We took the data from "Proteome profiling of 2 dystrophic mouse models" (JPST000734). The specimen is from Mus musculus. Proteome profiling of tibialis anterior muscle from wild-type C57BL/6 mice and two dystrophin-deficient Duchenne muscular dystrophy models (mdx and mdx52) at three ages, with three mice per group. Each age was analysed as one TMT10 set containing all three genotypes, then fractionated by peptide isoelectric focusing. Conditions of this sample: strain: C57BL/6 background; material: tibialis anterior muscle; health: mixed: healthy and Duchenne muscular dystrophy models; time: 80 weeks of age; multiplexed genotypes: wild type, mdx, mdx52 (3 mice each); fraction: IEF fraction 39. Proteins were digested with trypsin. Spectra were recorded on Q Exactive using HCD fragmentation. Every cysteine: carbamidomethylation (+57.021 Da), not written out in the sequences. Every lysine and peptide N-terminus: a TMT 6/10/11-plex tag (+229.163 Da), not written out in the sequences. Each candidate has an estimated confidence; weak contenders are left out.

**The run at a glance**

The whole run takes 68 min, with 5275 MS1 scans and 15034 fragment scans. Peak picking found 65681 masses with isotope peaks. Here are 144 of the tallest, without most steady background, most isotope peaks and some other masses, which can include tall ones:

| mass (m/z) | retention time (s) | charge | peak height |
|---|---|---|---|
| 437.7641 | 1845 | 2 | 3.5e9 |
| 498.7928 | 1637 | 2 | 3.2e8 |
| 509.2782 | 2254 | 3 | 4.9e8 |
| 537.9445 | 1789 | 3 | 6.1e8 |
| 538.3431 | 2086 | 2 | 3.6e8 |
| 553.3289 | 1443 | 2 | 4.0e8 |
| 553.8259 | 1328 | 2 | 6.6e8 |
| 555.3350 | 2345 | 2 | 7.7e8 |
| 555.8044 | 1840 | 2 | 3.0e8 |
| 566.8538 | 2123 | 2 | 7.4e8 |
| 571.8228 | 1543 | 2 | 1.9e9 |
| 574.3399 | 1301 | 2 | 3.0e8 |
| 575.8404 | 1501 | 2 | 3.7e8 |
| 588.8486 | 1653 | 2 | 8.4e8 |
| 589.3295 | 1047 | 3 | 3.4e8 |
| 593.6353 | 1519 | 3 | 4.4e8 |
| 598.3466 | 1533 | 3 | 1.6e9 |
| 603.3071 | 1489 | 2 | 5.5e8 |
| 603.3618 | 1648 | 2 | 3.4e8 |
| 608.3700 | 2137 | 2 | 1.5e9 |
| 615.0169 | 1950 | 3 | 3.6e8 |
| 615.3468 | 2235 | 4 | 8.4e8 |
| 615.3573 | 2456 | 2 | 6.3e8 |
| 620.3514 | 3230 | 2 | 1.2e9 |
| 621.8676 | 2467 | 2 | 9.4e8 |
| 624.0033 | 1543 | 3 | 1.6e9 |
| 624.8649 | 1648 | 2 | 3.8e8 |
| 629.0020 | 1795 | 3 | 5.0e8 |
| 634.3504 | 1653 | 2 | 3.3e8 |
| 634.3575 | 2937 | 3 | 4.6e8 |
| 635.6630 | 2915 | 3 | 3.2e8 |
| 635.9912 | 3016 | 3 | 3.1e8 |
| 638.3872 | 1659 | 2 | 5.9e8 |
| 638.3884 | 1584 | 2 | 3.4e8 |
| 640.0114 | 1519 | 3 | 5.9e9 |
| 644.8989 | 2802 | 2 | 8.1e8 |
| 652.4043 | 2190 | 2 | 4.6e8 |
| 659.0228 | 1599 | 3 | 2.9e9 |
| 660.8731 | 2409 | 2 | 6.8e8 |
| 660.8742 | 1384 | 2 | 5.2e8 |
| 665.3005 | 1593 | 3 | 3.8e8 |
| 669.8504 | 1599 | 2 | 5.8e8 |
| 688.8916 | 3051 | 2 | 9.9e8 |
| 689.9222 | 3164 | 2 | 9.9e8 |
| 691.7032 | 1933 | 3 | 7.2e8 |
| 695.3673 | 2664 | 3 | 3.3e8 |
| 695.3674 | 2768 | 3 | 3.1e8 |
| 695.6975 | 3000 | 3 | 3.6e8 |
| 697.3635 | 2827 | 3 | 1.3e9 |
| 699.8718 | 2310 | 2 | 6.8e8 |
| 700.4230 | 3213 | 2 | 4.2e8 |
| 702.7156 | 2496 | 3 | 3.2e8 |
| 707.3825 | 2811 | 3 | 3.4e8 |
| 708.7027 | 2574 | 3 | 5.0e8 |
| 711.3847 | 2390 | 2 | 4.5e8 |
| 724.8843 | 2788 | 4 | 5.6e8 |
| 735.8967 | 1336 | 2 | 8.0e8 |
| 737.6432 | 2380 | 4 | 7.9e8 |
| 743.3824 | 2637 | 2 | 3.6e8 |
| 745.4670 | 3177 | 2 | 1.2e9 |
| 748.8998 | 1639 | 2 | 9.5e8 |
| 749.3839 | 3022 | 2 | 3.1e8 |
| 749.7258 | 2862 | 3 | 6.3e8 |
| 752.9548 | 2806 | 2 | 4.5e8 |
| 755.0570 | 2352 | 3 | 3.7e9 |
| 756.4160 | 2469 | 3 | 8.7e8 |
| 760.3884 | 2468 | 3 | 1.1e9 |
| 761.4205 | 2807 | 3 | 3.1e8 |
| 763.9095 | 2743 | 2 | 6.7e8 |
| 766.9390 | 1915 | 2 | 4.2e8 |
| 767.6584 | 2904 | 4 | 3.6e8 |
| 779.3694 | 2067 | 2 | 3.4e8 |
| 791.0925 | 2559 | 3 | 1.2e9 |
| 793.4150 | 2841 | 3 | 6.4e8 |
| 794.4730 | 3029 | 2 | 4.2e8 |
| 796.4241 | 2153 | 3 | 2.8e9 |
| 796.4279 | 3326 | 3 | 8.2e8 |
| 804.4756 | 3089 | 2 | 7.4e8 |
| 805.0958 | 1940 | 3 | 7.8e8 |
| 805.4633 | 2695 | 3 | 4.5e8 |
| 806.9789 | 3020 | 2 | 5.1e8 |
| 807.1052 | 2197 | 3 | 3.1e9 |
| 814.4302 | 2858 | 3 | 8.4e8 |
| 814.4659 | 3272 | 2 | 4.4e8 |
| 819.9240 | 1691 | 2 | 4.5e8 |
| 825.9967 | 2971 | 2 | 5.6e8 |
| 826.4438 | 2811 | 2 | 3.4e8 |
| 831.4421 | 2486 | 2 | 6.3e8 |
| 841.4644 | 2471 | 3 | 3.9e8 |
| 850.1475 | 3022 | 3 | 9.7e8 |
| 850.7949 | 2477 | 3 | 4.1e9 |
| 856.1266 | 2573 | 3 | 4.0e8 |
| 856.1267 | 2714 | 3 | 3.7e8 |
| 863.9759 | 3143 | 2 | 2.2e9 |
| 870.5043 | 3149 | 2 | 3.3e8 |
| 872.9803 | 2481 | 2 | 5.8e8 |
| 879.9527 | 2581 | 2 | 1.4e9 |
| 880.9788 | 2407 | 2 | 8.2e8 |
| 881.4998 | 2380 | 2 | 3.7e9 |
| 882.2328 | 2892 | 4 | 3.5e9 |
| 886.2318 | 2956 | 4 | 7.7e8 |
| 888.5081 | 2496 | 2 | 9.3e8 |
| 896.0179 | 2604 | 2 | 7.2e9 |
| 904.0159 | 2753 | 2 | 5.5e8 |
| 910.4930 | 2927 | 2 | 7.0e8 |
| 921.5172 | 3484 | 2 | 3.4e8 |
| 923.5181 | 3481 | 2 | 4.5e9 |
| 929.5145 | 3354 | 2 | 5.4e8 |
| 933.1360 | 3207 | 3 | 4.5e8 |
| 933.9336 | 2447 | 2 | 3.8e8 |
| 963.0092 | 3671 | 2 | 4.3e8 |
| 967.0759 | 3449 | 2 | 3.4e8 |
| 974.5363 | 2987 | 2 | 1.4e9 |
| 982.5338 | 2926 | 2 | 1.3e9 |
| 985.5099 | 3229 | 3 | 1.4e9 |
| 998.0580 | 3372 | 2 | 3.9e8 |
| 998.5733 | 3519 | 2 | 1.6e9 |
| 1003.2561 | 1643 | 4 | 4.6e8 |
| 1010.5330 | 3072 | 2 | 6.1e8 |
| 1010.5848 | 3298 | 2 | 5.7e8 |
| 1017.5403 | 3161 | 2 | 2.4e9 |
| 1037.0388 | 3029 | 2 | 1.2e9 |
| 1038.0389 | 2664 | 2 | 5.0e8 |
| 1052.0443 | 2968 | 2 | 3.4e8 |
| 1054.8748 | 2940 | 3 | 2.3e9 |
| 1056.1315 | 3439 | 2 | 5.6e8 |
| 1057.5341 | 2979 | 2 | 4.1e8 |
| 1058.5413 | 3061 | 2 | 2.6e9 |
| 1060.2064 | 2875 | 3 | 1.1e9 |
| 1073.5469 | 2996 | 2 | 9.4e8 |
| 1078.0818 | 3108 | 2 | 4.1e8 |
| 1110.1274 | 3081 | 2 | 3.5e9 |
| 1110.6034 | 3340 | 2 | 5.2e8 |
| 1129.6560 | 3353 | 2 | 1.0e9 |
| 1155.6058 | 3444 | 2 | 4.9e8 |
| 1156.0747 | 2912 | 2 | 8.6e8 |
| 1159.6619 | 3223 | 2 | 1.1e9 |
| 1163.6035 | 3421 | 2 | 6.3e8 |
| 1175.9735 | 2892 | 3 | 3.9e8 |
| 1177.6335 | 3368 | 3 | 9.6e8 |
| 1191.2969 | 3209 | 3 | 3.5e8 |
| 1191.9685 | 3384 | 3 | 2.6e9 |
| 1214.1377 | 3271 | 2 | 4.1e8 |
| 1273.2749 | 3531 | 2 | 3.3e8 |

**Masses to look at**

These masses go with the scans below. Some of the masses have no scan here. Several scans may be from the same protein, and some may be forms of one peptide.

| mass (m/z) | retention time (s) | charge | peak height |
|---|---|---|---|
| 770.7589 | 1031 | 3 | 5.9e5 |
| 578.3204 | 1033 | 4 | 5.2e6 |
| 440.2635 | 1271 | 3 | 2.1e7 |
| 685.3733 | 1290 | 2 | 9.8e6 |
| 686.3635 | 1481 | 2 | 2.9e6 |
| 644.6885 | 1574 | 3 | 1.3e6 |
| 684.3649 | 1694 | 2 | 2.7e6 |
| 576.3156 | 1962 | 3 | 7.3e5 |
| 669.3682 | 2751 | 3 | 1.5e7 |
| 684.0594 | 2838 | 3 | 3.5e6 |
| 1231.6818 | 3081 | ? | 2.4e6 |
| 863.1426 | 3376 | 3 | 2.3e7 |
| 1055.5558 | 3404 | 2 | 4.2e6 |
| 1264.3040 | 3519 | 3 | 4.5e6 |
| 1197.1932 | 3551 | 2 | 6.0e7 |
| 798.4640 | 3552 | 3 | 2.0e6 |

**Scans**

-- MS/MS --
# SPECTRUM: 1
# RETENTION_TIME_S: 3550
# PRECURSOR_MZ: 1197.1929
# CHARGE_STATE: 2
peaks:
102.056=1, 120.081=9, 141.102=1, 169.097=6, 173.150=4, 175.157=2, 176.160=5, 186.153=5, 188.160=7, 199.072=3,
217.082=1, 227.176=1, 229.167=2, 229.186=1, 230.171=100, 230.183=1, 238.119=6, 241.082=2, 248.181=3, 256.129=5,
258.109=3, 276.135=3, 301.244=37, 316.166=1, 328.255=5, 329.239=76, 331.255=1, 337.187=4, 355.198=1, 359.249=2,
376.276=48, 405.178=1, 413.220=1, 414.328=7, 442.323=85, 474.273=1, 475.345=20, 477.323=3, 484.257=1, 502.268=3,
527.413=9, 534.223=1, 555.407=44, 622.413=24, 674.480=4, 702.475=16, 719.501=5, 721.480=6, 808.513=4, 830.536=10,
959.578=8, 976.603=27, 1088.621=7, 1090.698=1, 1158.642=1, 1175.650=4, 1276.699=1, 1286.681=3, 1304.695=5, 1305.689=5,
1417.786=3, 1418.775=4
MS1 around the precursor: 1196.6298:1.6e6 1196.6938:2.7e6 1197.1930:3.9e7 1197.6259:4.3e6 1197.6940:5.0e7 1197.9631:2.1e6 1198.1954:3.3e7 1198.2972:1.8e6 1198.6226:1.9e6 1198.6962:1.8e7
Fragment annotation: y1+ +K 376.276, y2+ +V 475.345, y3+ +F 622.413, y4+ +V 721.480, y5+ +S 808.513, y7+ +PA 976.603, b1+ +V 329.239, b2+ +L 442.323, b3+ +I 555.407, b4+ +F 702.475, b5+ +Q 830.536, b6+ +E 959.578, b7+ +E 1088.621, b8+ +S 1175.650, b9+ +E 1304.695, b10+ +I 1417.786, y1-NH3+ 359.249, b9-H2O+ 1286.681, a1+ 301.244, a2+ 414.328, a3+ 527.413, a4+ 674.480, a9+ 1276.699, internal-PA-CO 141.102, internal-PA 169.097, internal-ES-H2O 199.072, internal-ES 217.082, internal-LI 227.176, internal-PAS-H2O 238.119, internal-PAS 256.129, internal-QE 258.109, internal-FQ 276.135, internal-PASV 355.198, internal-FQE 405.178, internal-PASVF 502.268, internal-FQEE 534.223, imm(E) 102.056, imm(F) 120.081, whole tag 230.171, b9+ isotope 1305.689
Putative IDs:
1) VLIFQEESEIPASVFVK (prob. 99%)
From: Caveolae-associated protein 2 (Cavin2, Q63918)

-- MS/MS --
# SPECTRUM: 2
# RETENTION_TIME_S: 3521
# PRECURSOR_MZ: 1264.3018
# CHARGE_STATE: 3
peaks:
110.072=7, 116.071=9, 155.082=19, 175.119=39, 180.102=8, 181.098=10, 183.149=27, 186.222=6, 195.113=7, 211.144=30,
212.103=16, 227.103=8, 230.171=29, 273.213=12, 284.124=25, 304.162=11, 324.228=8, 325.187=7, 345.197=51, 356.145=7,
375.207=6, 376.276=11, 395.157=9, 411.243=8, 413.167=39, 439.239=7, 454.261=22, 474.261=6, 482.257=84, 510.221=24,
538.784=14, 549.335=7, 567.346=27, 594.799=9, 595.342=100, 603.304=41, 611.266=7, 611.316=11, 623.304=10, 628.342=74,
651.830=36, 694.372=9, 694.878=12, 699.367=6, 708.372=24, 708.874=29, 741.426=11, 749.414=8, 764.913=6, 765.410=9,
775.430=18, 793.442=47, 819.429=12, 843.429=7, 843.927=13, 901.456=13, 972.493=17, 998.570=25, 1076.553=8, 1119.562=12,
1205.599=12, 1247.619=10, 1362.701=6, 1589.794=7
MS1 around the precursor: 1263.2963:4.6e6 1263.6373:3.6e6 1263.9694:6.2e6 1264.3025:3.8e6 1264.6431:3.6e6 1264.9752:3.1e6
Fragment annotation: y1+ +R 175.119, y2+ +E 304.162, y5+ +PNL 628.342, y6+ +L 741.426, y7+ +C 901.456, y8+ +A 972.493, y9+ +F 1119.562, y10+ +Q 1247.619, y14++ 843.429, b1+ +D 345.197, b2+ +H 482.257, b3+ +L 595.342, b5+ +PT 793.442, b7++ +PG 474.261, b8+ +E 1076.553, b8++ 538.784, b9+ +E 1205.599, b9++ 603.304, b10++ +P 651.830, b11++ +L 708.372, b12++ +I 764.913, y5-NH3+ 611.316, b5-H2O+ 775.430, b11-H2O++ 699.367, a2+ 454.261, a3+ 567.346, internal-PG 155.082, internal-LP-CO 183.149, internal-PP 195.113, internal-LP 211.144, internal-PN 212.103, internal-EP 227.103, internal-PGE 284.124, internal-PLI 324.228, internal-LPN 325.187, internal-EEP 356.145, internal-PGEE 413.167, internal-PPMI 439.239, internal-PGEEP 510.221, internal-PTPGEE 611.266, internal-PGEEPL 623.304, imm(H) 110.072, whole tag 230.171, b11++ isotope 708.874, b12++ isotope 765.410, y14++ isotope 843.927
Putative IDs:
1) DHLPTPGEEPLILM[+15.9949]CGPPPMIQFACLPNLER with an M+3 precursor (prob. 65%)
2) DHLPTPGEEPLILM[+15.9949]CGPPPMIQ[+0.9840]FACLPNLER with an M+2 precursor (prob. 15%)
3) DHLPTPGEEPLILMCGPPPM[+15.9949]IQFACLPNLER with an M+3 precursor (prob. 10%)
4) DHLPTPGEEPLILMCGP[+15.9949]PPMIQFACLPNLER with an M+3 precursor (prob. 5%)
From: NADH-cytochrome b5 reductase 3 (Cyb5r3, Q9DCN2)

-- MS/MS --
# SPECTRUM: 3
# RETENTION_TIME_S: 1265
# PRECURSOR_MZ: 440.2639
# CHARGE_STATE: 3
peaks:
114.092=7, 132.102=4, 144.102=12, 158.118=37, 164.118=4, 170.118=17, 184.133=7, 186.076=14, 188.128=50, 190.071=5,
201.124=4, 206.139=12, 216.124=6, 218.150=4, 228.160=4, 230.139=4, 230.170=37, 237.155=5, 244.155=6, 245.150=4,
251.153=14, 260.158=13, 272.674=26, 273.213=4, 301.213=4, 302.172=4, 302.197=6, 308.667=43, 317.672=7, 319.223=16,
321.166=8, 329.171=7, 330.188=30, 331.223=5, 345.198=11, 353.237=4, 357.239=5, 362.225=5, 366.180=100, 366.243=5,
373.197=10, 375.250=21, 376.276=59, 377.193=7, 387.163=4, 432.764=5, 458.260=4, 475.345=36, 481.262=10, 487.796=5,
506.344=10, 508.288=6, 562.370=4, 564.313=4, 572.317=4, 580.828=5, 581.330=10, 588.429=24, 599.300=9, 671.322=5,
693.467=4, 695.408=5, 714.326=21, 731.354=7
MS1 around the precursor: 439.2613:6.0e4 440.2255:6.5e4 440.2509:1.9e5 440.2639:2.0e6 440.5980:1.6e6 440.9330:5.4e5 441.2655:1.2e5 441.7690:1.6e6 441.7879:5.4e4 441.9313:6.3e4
Fragment annotation: y1+ +K 376.276, y2+ +V 475.345, y3+ +I 588.429, y6++ +RDD 487.796, b1+ +D 345.198, b2++ +R 251.153, b3++ +D 308.667, b4+ +D 731.354, b4++ 366.180, b3-NH3+ 599.300, b4-NH3+ 714.326, internal-RDD 387.163, whole tag 230.170
Putative IDs:
1) DRDDIVK (prob. 99%)
From: Plasma membrane calcium-transporting ATPase 1 (Atp2b1, G5E829)

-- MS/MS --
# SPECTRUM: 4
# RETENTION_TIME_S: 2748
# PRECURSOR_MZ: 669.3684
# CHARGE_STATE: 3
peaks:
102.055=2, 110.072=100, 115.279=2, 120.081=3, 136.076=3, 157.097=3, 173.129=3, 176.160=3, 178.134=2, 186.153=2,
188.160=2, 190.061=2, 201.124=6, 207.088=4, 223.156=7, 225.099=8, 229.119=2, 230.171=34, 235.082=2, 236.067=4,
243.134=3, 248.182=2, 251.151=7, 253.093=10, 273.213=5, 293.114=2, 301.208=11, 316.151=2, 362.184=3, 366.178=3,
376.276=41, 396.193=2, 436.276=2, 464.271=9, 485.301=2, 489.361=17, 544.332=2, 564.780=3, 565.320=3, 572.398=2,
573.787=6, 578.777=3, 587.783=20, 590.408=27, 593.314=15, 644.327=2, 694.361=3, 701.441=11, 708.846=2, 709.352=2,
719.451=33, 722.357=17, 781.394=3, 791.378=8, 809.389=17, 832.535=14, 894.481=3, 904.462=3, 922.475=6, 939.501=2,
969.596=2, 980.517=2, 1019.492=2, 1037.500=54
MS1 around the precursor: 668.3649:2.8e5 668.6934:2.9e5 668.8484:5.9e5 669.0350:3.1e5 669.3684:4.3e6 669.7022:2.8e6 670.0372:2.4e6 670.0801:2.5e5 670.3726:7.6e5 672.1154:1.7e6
Fragment annotation: y1+ +K 376.276, y2+ +L 489.361, y3+ +T 590.408, y4+ +E 719.451, y5+ +L 832.535, y6+ +H 969.596, y6++ 485.301, b1+ +A 301.208, b2+ +Y 464.271, b3+ +E 593.314, b4+ +E 722.357, b5+ +S 809.389, b6+ +L 922.475, b7+ +D 1037.500, b8++ +H 587.783, b9++ +L 644.327, b10++ +E 708.846, y3-H2O+ 572.398, y4-H2O+ 701.441, b5-H2O+ 791.378, b6-H2O+ 904.462, b7-H2O+ 1019.492, b8-H2O++ 578.777, a1+ 273.213, a2+ 436.276, a3+ 565.320, a4+ 694.361, a5+ 781.394, a6+ 894.481, internal-SL-CO 173.129, internal-SL 201.124, internal-HL-CO 223.156, internal-DH-CO 225.099, internal-LD 229.119, internal-LE 243.134, internal-HL 251.151, internal-DH 253.093, internal-YE 293.114, internal-SLD 316.151, internal-LDH 366.178, imm(E) 102.055, imm(H) 110.072, imm(Y) 136.076, whole tag 230.171, b10++ isotope 709.352
Putative IDs:
1) AYEESLDHLETLK (prob. 99%)
From: Myosin-1 (Myh1, Q5SX40)

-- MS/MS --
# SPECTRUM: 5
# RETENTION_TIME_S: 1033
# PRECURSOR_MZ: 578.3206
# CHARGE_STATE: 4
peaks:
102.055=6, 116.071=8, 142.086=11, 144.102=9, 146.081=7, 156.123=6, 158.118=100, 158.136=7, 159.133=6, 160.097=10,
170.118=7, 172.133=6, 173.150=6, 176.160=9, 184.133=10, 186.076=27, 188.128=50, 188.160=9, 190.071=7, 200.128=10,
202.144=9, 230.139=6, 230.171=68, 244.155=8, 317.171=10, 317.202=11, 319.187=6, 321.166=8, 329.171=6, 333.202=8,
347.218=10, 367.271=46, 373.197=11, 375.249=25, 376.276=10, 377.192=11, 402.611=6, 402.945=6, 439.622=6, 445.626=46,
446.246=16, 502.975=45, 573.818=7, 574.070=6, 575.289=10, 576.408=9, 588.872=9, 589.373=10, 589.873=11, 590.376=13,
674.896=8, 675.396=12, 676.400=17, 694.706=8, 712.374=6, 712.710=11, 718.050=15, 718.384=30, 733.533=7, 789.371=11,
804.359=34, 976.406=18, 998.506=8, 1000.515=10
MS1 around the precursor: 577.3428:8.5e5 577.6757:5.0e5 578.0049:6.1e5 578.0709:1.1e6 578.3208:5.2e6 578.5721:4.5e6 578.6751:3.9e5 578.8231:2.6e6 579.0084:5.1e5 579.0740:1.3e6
Fragment annotation: y1+ +K 376.276, y2+ +K 733.533, y2++ 367.271, y4+++ +KD 402.611, y5+++ +E 445.626, y7+++ +GD 502.975, b1+ +S 317.202, b2+ +E 446.246, b3+ +E 575.289, b6+ +GGD 804.359, b8+ +GD 976.406, b11++ +EKD 789.371, parent-H2O++++ 573.818, parent-NH3++++ 574.070, imm(E) 102.055, whole tag 230.171, y4+++ isotope 402.945
Putative IDs:
1) SEEGGDGDEKDKK (prob. 99%)
From: Plasma membrane calcium-transporting ATPase 1 (Atp2b1, G5E829)

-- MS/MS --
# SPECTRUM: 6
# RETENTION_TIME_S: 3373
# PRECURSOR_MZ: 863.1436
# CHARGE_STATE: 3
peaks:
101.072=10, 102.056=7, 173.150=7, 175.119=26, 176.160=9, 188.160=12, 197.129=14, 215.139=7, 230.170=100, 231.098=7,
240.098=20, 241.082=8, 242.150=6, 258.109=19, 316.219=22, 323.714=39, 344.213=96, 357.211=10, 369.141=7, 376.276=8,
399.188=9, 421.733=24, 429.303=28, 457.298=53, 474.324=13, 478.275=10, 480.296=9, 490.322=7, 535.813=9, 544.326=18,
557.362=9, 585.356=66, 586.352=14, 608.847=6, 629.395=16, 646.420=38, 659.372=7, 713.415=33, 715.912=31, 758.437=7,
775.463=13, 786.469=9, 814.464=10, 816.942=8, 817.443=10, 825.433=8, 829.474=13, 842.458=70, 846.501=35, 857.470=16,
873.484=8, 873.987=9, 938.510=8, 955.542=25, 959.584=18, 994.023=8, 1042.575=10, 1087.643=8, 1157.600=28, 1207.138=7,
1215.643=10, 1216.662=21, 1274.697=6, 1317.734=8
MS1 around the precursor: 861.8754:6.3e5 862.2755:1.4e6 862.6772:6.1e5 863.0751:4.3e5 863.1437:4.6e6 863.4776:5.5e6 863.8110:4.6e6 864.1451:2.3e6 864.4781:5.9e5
Fragment annotation: y1+ +R 175.119, y4+ +GGK 646.420, y4++ 323.714, y5+ +E 775.463, y6+ +A 846.501, y7+ +I 959.584, y7++ 480.296, y8+ +Q 1087.643, y8++ 544.326, y9++ +E 608.847, y10+ +T 1317.734, y10++ 659.372, y11++ +L 715.912, y13++ +SD 816.942, y14++ +I 873.484, b1+ +N 344.213, b2+ +L 457.298, b3+ +Q 585.356, b4+ +Q 713.415, b5+ +E 842.458, b6+ +I 955.542, b7+ +S 1042.575, b8+ +D 1157.600, y4-NH3+ 629.395, y5-NH3+ 758.437, y6-NH3+ 829.474, y8-NH3++ 535.813, b5-NH3+ 825.433, b6-NH3+ 938.510, a1+ 316.219, a2+ 429.303, a3+ 557.362, a5+ 814.464, parent-NH3+++ 857.470, internal-LT-H2O 197.129, internal-LT 215.139, internal-TE 231.098, internal-QE-H2O 240.098, internal-LQ 242.150, internal-QE 258.109, imm(Q) 101.072, imm(E) 102.056, whole tag 230.170, y13++ isotope 817.443, y14++ isotope 873.987
Putative IDs:
1) NLQQEISDLTEQIAEGGKR (prob. 99%)
From: Myosin-1 (Myh1, Q5SX40) (or a close relative)

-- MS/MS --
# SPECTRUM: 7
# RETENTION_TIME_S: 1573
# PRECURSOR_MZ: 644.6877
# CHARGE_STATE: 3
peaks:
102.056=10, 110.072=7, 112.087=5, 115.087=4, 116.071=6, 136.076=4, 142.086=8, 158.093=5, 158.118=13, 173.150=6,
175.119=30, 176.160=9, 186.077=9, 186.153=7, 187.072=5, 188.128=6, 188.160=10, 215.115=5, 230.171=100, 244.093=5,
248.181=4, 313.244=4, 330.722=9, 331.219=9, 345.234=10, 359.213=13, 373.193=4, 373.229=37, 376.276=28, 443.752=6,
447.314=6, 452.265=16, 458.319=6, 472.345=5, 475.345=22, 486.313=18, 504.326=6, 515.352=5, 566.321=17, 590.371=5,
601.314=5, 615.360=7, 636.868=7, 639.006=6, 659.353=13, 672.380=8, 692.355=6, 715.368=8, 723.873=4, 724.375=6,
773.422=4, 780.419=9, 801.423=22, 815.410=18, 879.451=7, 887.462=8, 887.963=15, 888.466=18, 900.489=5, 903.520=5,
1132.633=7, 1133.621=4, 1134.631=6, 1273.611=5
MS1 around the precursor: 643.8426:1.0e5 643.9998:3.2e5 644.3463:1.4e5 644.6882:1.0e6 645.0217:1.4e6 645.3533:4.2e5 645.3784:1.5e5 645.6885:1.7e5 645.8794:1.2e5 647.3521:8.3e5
Fragment annotation: y1+ +R 175.119, y3++ +QK 330.722, y5+ +NE 903.520, y5++ 452.265, y7++ +VE 566.321, y9++ +GE 659.353, y10++ +E 723.873, y11++ +L 780.419, b1+ +E[+14.0157] 373.229, b2+ +L 486.313, b3+ +E 615.360, b4+ +G 672.380, b5+ +E 801.423, b6+ +V 900.489, y1-NH3+ 158.093, y2-NH3+ 515.352, y5-NH3++ 443.752, y10-NH3++ 715.368, a1+ 345.234, a2+ 458.319, a5+ 773.422, parent-NH3+++ 639.006, imm(E) 102.056, imm(R-NH3) 112.087, whole tag 230.171, y10++ isotope 724.375
Putative IDs:
1) E[+14.0157]LEGEVENEQKR (prob. 90%)
From: Myosin-1 (Myh1, Q5SX40) (or a close relative)

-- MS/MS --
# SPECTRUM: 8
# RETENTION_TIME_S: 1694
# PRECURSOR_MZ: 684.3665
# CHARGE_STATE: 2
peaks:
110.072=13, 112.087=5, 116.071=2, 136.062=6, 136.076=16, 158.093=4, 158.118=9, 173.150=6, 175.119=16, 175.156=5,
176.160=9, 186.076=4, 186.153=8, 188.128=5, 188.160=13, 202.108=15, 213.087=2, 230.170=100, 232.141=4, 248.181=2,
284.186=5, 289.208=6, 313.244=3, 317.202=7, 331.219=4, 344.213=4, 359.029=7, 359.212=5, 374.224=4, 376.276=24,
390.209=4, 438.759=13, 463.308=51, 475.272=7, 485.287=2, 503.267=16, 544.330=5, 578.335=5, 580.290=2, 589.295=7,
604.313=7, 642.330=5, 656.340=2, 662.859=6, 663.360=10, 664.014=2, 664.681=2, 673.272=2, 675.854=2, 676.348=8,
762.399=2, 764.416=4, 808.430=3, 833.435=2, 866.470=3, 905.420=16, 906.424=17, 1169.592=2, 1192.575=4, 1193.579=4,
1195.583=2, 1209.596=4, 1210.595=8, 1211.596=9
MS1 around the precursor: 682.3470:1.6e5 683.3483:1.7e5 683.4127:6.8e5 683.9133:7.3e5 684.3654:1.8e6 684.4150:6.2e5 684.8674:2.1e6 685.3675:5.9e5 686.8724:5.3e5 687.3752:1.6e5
Fragment annotation: y1+ +K 376.276, y2+ +S 463.308, y3+ +D 578.335, y4+ +W 764.416, b1+ +S 317.202, b2+ +G 374.224, b3+ +E 503.267, b4+ +T 604.313, b6+ +WD 905.420, a1+ 289.208, a3+ 475.272, parent-NH3++ 675.854, whole tag 230.170, b6+ isotope 906.424
Putative IDs:
1) SGETWDSK (prob. 99%)
From: Dipeptidyl peptidase 3 (Dpp3, Q99KK7)

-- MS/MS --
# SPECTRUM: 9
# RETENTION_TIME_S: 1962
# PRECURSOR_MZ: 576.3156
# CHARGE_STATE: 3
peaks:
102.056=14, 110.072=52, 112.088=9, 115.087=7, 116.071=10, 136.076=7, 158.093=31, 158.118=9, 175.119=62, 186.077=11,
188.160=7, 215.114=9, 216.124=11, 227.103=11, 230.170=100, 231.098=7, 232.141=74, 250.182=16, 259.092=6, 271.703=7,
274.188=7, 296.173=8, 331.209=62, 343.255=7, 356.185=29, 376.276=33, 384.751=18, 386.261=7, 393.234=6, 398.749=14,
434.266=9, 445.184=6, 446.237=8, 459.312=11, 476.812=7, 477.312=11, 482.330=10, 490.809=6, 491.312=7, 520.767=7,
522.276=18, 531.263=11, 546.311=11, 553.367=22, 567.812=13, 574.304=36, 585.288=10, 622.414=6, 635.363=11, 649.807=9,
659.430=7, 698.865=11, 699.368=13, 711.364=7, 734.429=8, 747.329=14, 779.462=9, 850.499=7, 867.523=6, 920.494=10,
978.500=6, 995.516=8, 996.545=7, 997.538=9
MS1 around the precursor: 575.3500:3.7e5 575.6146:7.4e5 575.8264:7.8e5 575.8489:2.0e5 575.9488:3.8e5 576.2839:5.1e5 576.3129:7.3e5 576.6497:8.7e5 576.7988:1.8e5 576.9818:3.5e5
Fragment annotation: y1+ +R 175.119, y2+ +V 274.188, y3+ +G 331.209, y4+ +D 446.237, y7+ +GDE 747.329, b1+ +L 343.255, b2++ +R 250.182, b5++ +APE 398.749, b6+ +A 867.523, b6++ 434.266, b7++ +L 490.809, b11++ 698.865, y1-NH3+ 158.093, b2-NH3+ 482.330, b3-NH3+ 553.367, b5-NH3+ 779.462, b6-NH3+ 850.499, imm(E) 102.056, imm(R-NH3) 112.088, whole tag 230.170, b7++ isotope 491.312, b11++ isotope 699.368
Putative IDs:
1) LRAPEALGDEDGVR (prob. 99%)
From: Josephin-2 (Josd2, Q9CR30)

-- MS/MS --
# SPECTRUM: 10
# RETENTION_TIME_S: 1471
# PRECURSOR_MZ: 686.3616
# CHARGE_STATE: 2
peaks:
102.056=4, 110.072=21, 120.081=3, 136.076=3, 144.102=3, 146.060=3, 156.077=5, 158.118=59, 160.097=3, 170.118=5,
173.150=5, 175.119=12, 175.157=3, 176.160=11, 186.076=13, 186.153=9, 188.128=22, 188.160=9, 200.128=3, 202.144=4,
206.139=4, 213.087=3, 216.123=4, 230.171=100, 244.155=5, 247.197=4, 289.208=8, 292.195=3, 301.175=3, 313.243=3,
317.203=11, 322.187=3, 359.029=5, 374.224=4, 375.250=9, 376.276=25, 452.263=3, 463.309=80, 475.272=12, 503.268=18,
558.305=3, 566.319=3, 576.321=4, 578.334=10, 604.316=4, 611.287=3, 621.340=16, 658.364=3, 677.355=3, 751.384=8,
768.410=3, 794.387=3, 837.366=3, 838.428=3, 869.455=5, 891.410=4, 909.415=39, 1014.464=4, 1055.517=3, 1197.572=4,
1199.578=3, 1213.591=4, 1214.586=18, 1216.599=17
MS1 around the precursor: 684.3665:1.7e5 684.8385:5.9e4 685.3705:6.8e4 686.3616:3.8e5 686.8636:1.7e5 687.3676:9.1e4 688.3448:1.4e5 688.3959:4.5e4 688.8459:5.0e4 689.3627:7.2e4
Against scan 8, the neutral mass is about 3.99 Da heavier. Shared peaks include that scan's b1+, b2+, b3+, b4+, y1+, y2+ and y3+. Shifted by that mass: scan 8's b6+ to 909.415, y4+ to 768.410.
Fragment annotation: y1+ +K 376.276, y2+ +S 463.309, y3+ +D 578.334, y4+ +W[+3.9949] 768.410, y5+ +T 869.455, y7+ +GE 1055.517, b1+ +S 317.203, b2+ +G 374.224, b3+ +E 503.268, b4+ +T 604.316, b5+ +W[+3.9949] 794.387, b6+ +D 909.415, y4-NH3+ 751.384, b6-H2O+ 891.410, a1+ 289.208, a3+ 475.272, a4+ 576.321, parent-H2O++ 677.355, imm(E) 102.056, whole tag 230.171
Putative IDs:
1) SGETW[+3.9949]DSK (prob. 90%)
From: Dipeptidyl peptidase 3 (Dpp3, Q99KK7)

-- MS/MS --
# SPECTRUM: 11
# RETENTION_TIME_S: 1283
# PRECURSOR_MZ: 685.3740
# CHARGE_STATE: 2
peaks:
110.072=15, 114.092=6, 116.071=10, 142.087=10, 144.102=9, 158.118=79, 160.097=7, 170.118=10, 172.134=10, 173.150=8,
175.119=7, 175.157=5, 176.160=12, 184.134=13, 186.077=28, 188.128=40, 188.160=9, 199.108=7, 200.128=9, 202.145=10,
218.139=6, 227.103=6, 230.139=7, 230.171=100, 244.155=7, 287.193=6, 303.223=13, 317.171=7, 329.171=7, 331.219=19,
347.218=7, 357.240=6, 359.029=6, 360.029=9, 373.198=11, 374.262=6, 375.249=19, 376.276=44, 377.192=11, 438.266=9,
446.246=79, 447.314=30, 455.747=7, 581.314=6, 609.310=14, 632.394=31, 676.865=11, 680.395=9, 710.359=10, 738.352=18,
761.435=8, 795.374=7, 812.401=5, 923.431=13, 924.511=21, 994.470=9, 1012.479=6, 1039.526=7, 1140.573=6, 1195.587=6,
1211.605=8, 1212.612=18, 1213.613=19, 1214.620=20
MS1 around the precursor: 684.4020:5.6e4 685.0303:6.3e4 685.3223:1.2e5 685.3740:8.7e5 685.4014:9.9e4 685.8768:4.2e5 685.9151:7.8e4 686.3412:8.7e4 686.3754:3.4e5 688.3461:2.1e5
Fragment annotation: y1+ +K 376.276, y2+ +A 447.314, y4+ +GQ 632.394, y5+ +E 761.435, y7+ +DY 1039.526, b1+ +T 331.219, b2+ +D 446.246, b3+ +Y 609.310, b4+ +E 738.352, b5+ +G 795.374, b6+ +Q 923.431, b7+ +A 994.470, a1+ 303.223, a3+ 581.314, a4+ 710.359, parent-NH3++ 676.865, whole tag 230.171
Putative IDs:
1) TDYEGQAK (prob. 99%)
From: Acylglycerol kinase, mitochondrial (Agk, Q9ESW4)

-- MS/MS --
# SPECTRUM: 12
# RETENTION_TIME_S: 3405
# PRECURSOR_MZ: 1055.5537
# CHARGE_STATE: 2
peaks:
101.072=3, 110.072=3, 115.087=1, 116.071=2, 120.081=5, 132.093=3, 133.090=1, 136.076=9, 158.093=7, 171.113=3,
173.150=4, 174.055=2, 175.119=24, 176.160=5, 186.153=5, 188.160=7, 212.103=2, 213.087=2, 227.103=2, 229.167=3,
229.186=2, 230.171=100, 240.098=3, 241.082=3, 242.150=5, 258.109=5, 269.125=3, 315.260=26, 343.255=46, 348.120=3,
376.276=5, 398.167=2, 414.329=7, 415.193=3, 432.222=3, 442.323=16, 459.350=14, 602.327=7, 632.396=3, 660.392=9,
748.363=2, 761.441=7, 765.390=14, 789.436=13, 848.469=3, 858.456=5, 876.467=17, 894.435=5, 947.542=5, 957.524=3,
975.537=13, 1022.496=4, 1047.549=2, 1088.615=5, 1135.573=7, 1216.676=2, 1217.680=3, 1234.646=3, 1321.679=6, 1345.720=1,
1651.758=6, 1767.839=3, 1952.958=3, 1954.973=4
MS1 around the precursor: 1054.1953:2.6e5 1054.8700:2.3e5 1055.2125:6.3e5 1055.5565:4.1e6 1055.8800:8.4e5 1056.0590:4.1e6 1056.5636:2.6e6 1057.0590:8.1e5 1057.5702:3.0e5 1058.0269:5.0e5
Fragment annotation: y1+ +R 175.119, y3+ +QE 432.222, y5+ +GL 602.327, y6+ +Y 765.390, y7+ +E 894.435, y8+ +Q 1022.496, y9+ +L 1135.573, y10+ +V 1234.646, y11+ +S 1321.679, y14+ +VW[+31.9898]E 1767.839, b1+ +L 343.255, b2+ +V 442.323, b3+ +W[+31.9898] 660.392, b4+ +E 789.436, b5+ +S 876.467, b6+ +V 975.537, b7+ +L 1088.615, b8+ +Q 1216.676, b9+ +E 1345.720, y1-NH3+ 158.093, y3-NH3+ 415.193, y6-NH3+ 748.363, y13-NH3+ 1651.758, b5-H2O+ 858.456, b6-H2O+ 957.524, a1+ 315.260, a2+ 414.329, a3+ 632.396, a4+ 761.441, a5+ 848.469, a6+ 947.542, internal-GL 171.113, internal-QE-H2O 240.098, internal-LQ 242.150, internal-QE 258.109, internal-W[+31.9898]E 348.120, imm(Q) 101.072, imm(Y) 136.076, whole tag 230.171, b8+ isotope 1217.680
Putative IDs:
1) LVW[+31.9898]ESVLQEYGLQER (prob. 90%)
From: Single-pass membrane and coiled-coil domain-containing protein 1 (Smco1, Q8CEZ1)

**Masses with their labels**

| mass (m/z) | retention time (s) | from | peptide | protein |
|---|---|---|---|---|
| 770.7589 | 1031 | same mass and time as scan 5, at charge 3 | SEEGGDGDEKDKK | Atp2b1 |
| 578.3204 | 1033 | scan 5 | SEEGGDGDEKDKK | Atp2b1 |
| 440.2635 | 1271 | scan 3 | DRDDIVK | Atp2b1 |
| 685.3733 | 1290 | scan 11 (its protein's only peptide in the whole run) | TDYEGQAK | Agk (rests on one peptide) |
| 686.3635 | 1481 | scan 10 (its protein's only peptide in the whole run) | SGETW[+3.9949]DSK | Dpp3 (rests on one peptide) |
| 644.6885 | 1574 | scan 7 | E[+14.0157]LEGEVENEQKR | Myh1 (or a close relative) |
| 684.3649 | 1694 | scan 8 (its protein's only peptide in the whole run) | SGETWDSK | Dpp3 (rests on one peptide) |
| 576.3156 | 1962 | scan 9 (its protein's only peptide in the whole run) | LRAPEALGDEDGVR | Josd2 (rests on one peptide) |
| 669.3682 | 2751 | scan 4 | AYEESLDHLETLK | Myh1 |
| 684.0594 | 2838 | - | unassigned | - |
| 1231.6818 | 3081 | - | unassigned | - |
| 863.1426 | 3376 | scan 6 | NLQQEISDLTEQIAEGGKR | Myh1 (or a close relative) |
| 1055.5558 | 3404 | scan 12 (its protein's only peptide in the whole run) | LVW[+31.9898]ESVLQEYGLQER | Smco1 (rests on one peptide) |
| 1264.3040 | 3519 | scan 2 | DHLPTPGEEPLILM[+15.9949]CGPPPMIQFACLPNLER with an M+3 precursor (modification uncertain) | Cyb5r3 |
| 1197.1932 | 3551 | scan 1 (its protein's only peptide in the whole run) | VLIFQEESEIPASVFVK | Cavin2 (rests on one peptide) |
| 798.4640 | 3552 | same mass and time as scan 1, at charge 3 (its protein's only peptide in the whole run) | VLIFQEESEIPASVFVK | Cavin2 (rests on one peptide) |

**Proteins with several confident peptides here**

- Scans 3 and 5: 2 peptides of Plasma membrane calcium-transporting ATPase 1 (Atp2b1, G5E829). These scans cover residues 338-350 and 628-634 of its 1220 residues.
- Scans 4, 6 and 7: 3 peptides of Myosin-1 (Myh1, Q5SX40). These scans cover residues 1494-1506, 1511-1529 and 1828-1839 of its 1942 residues. 2 of the peptides could also come from a close relative.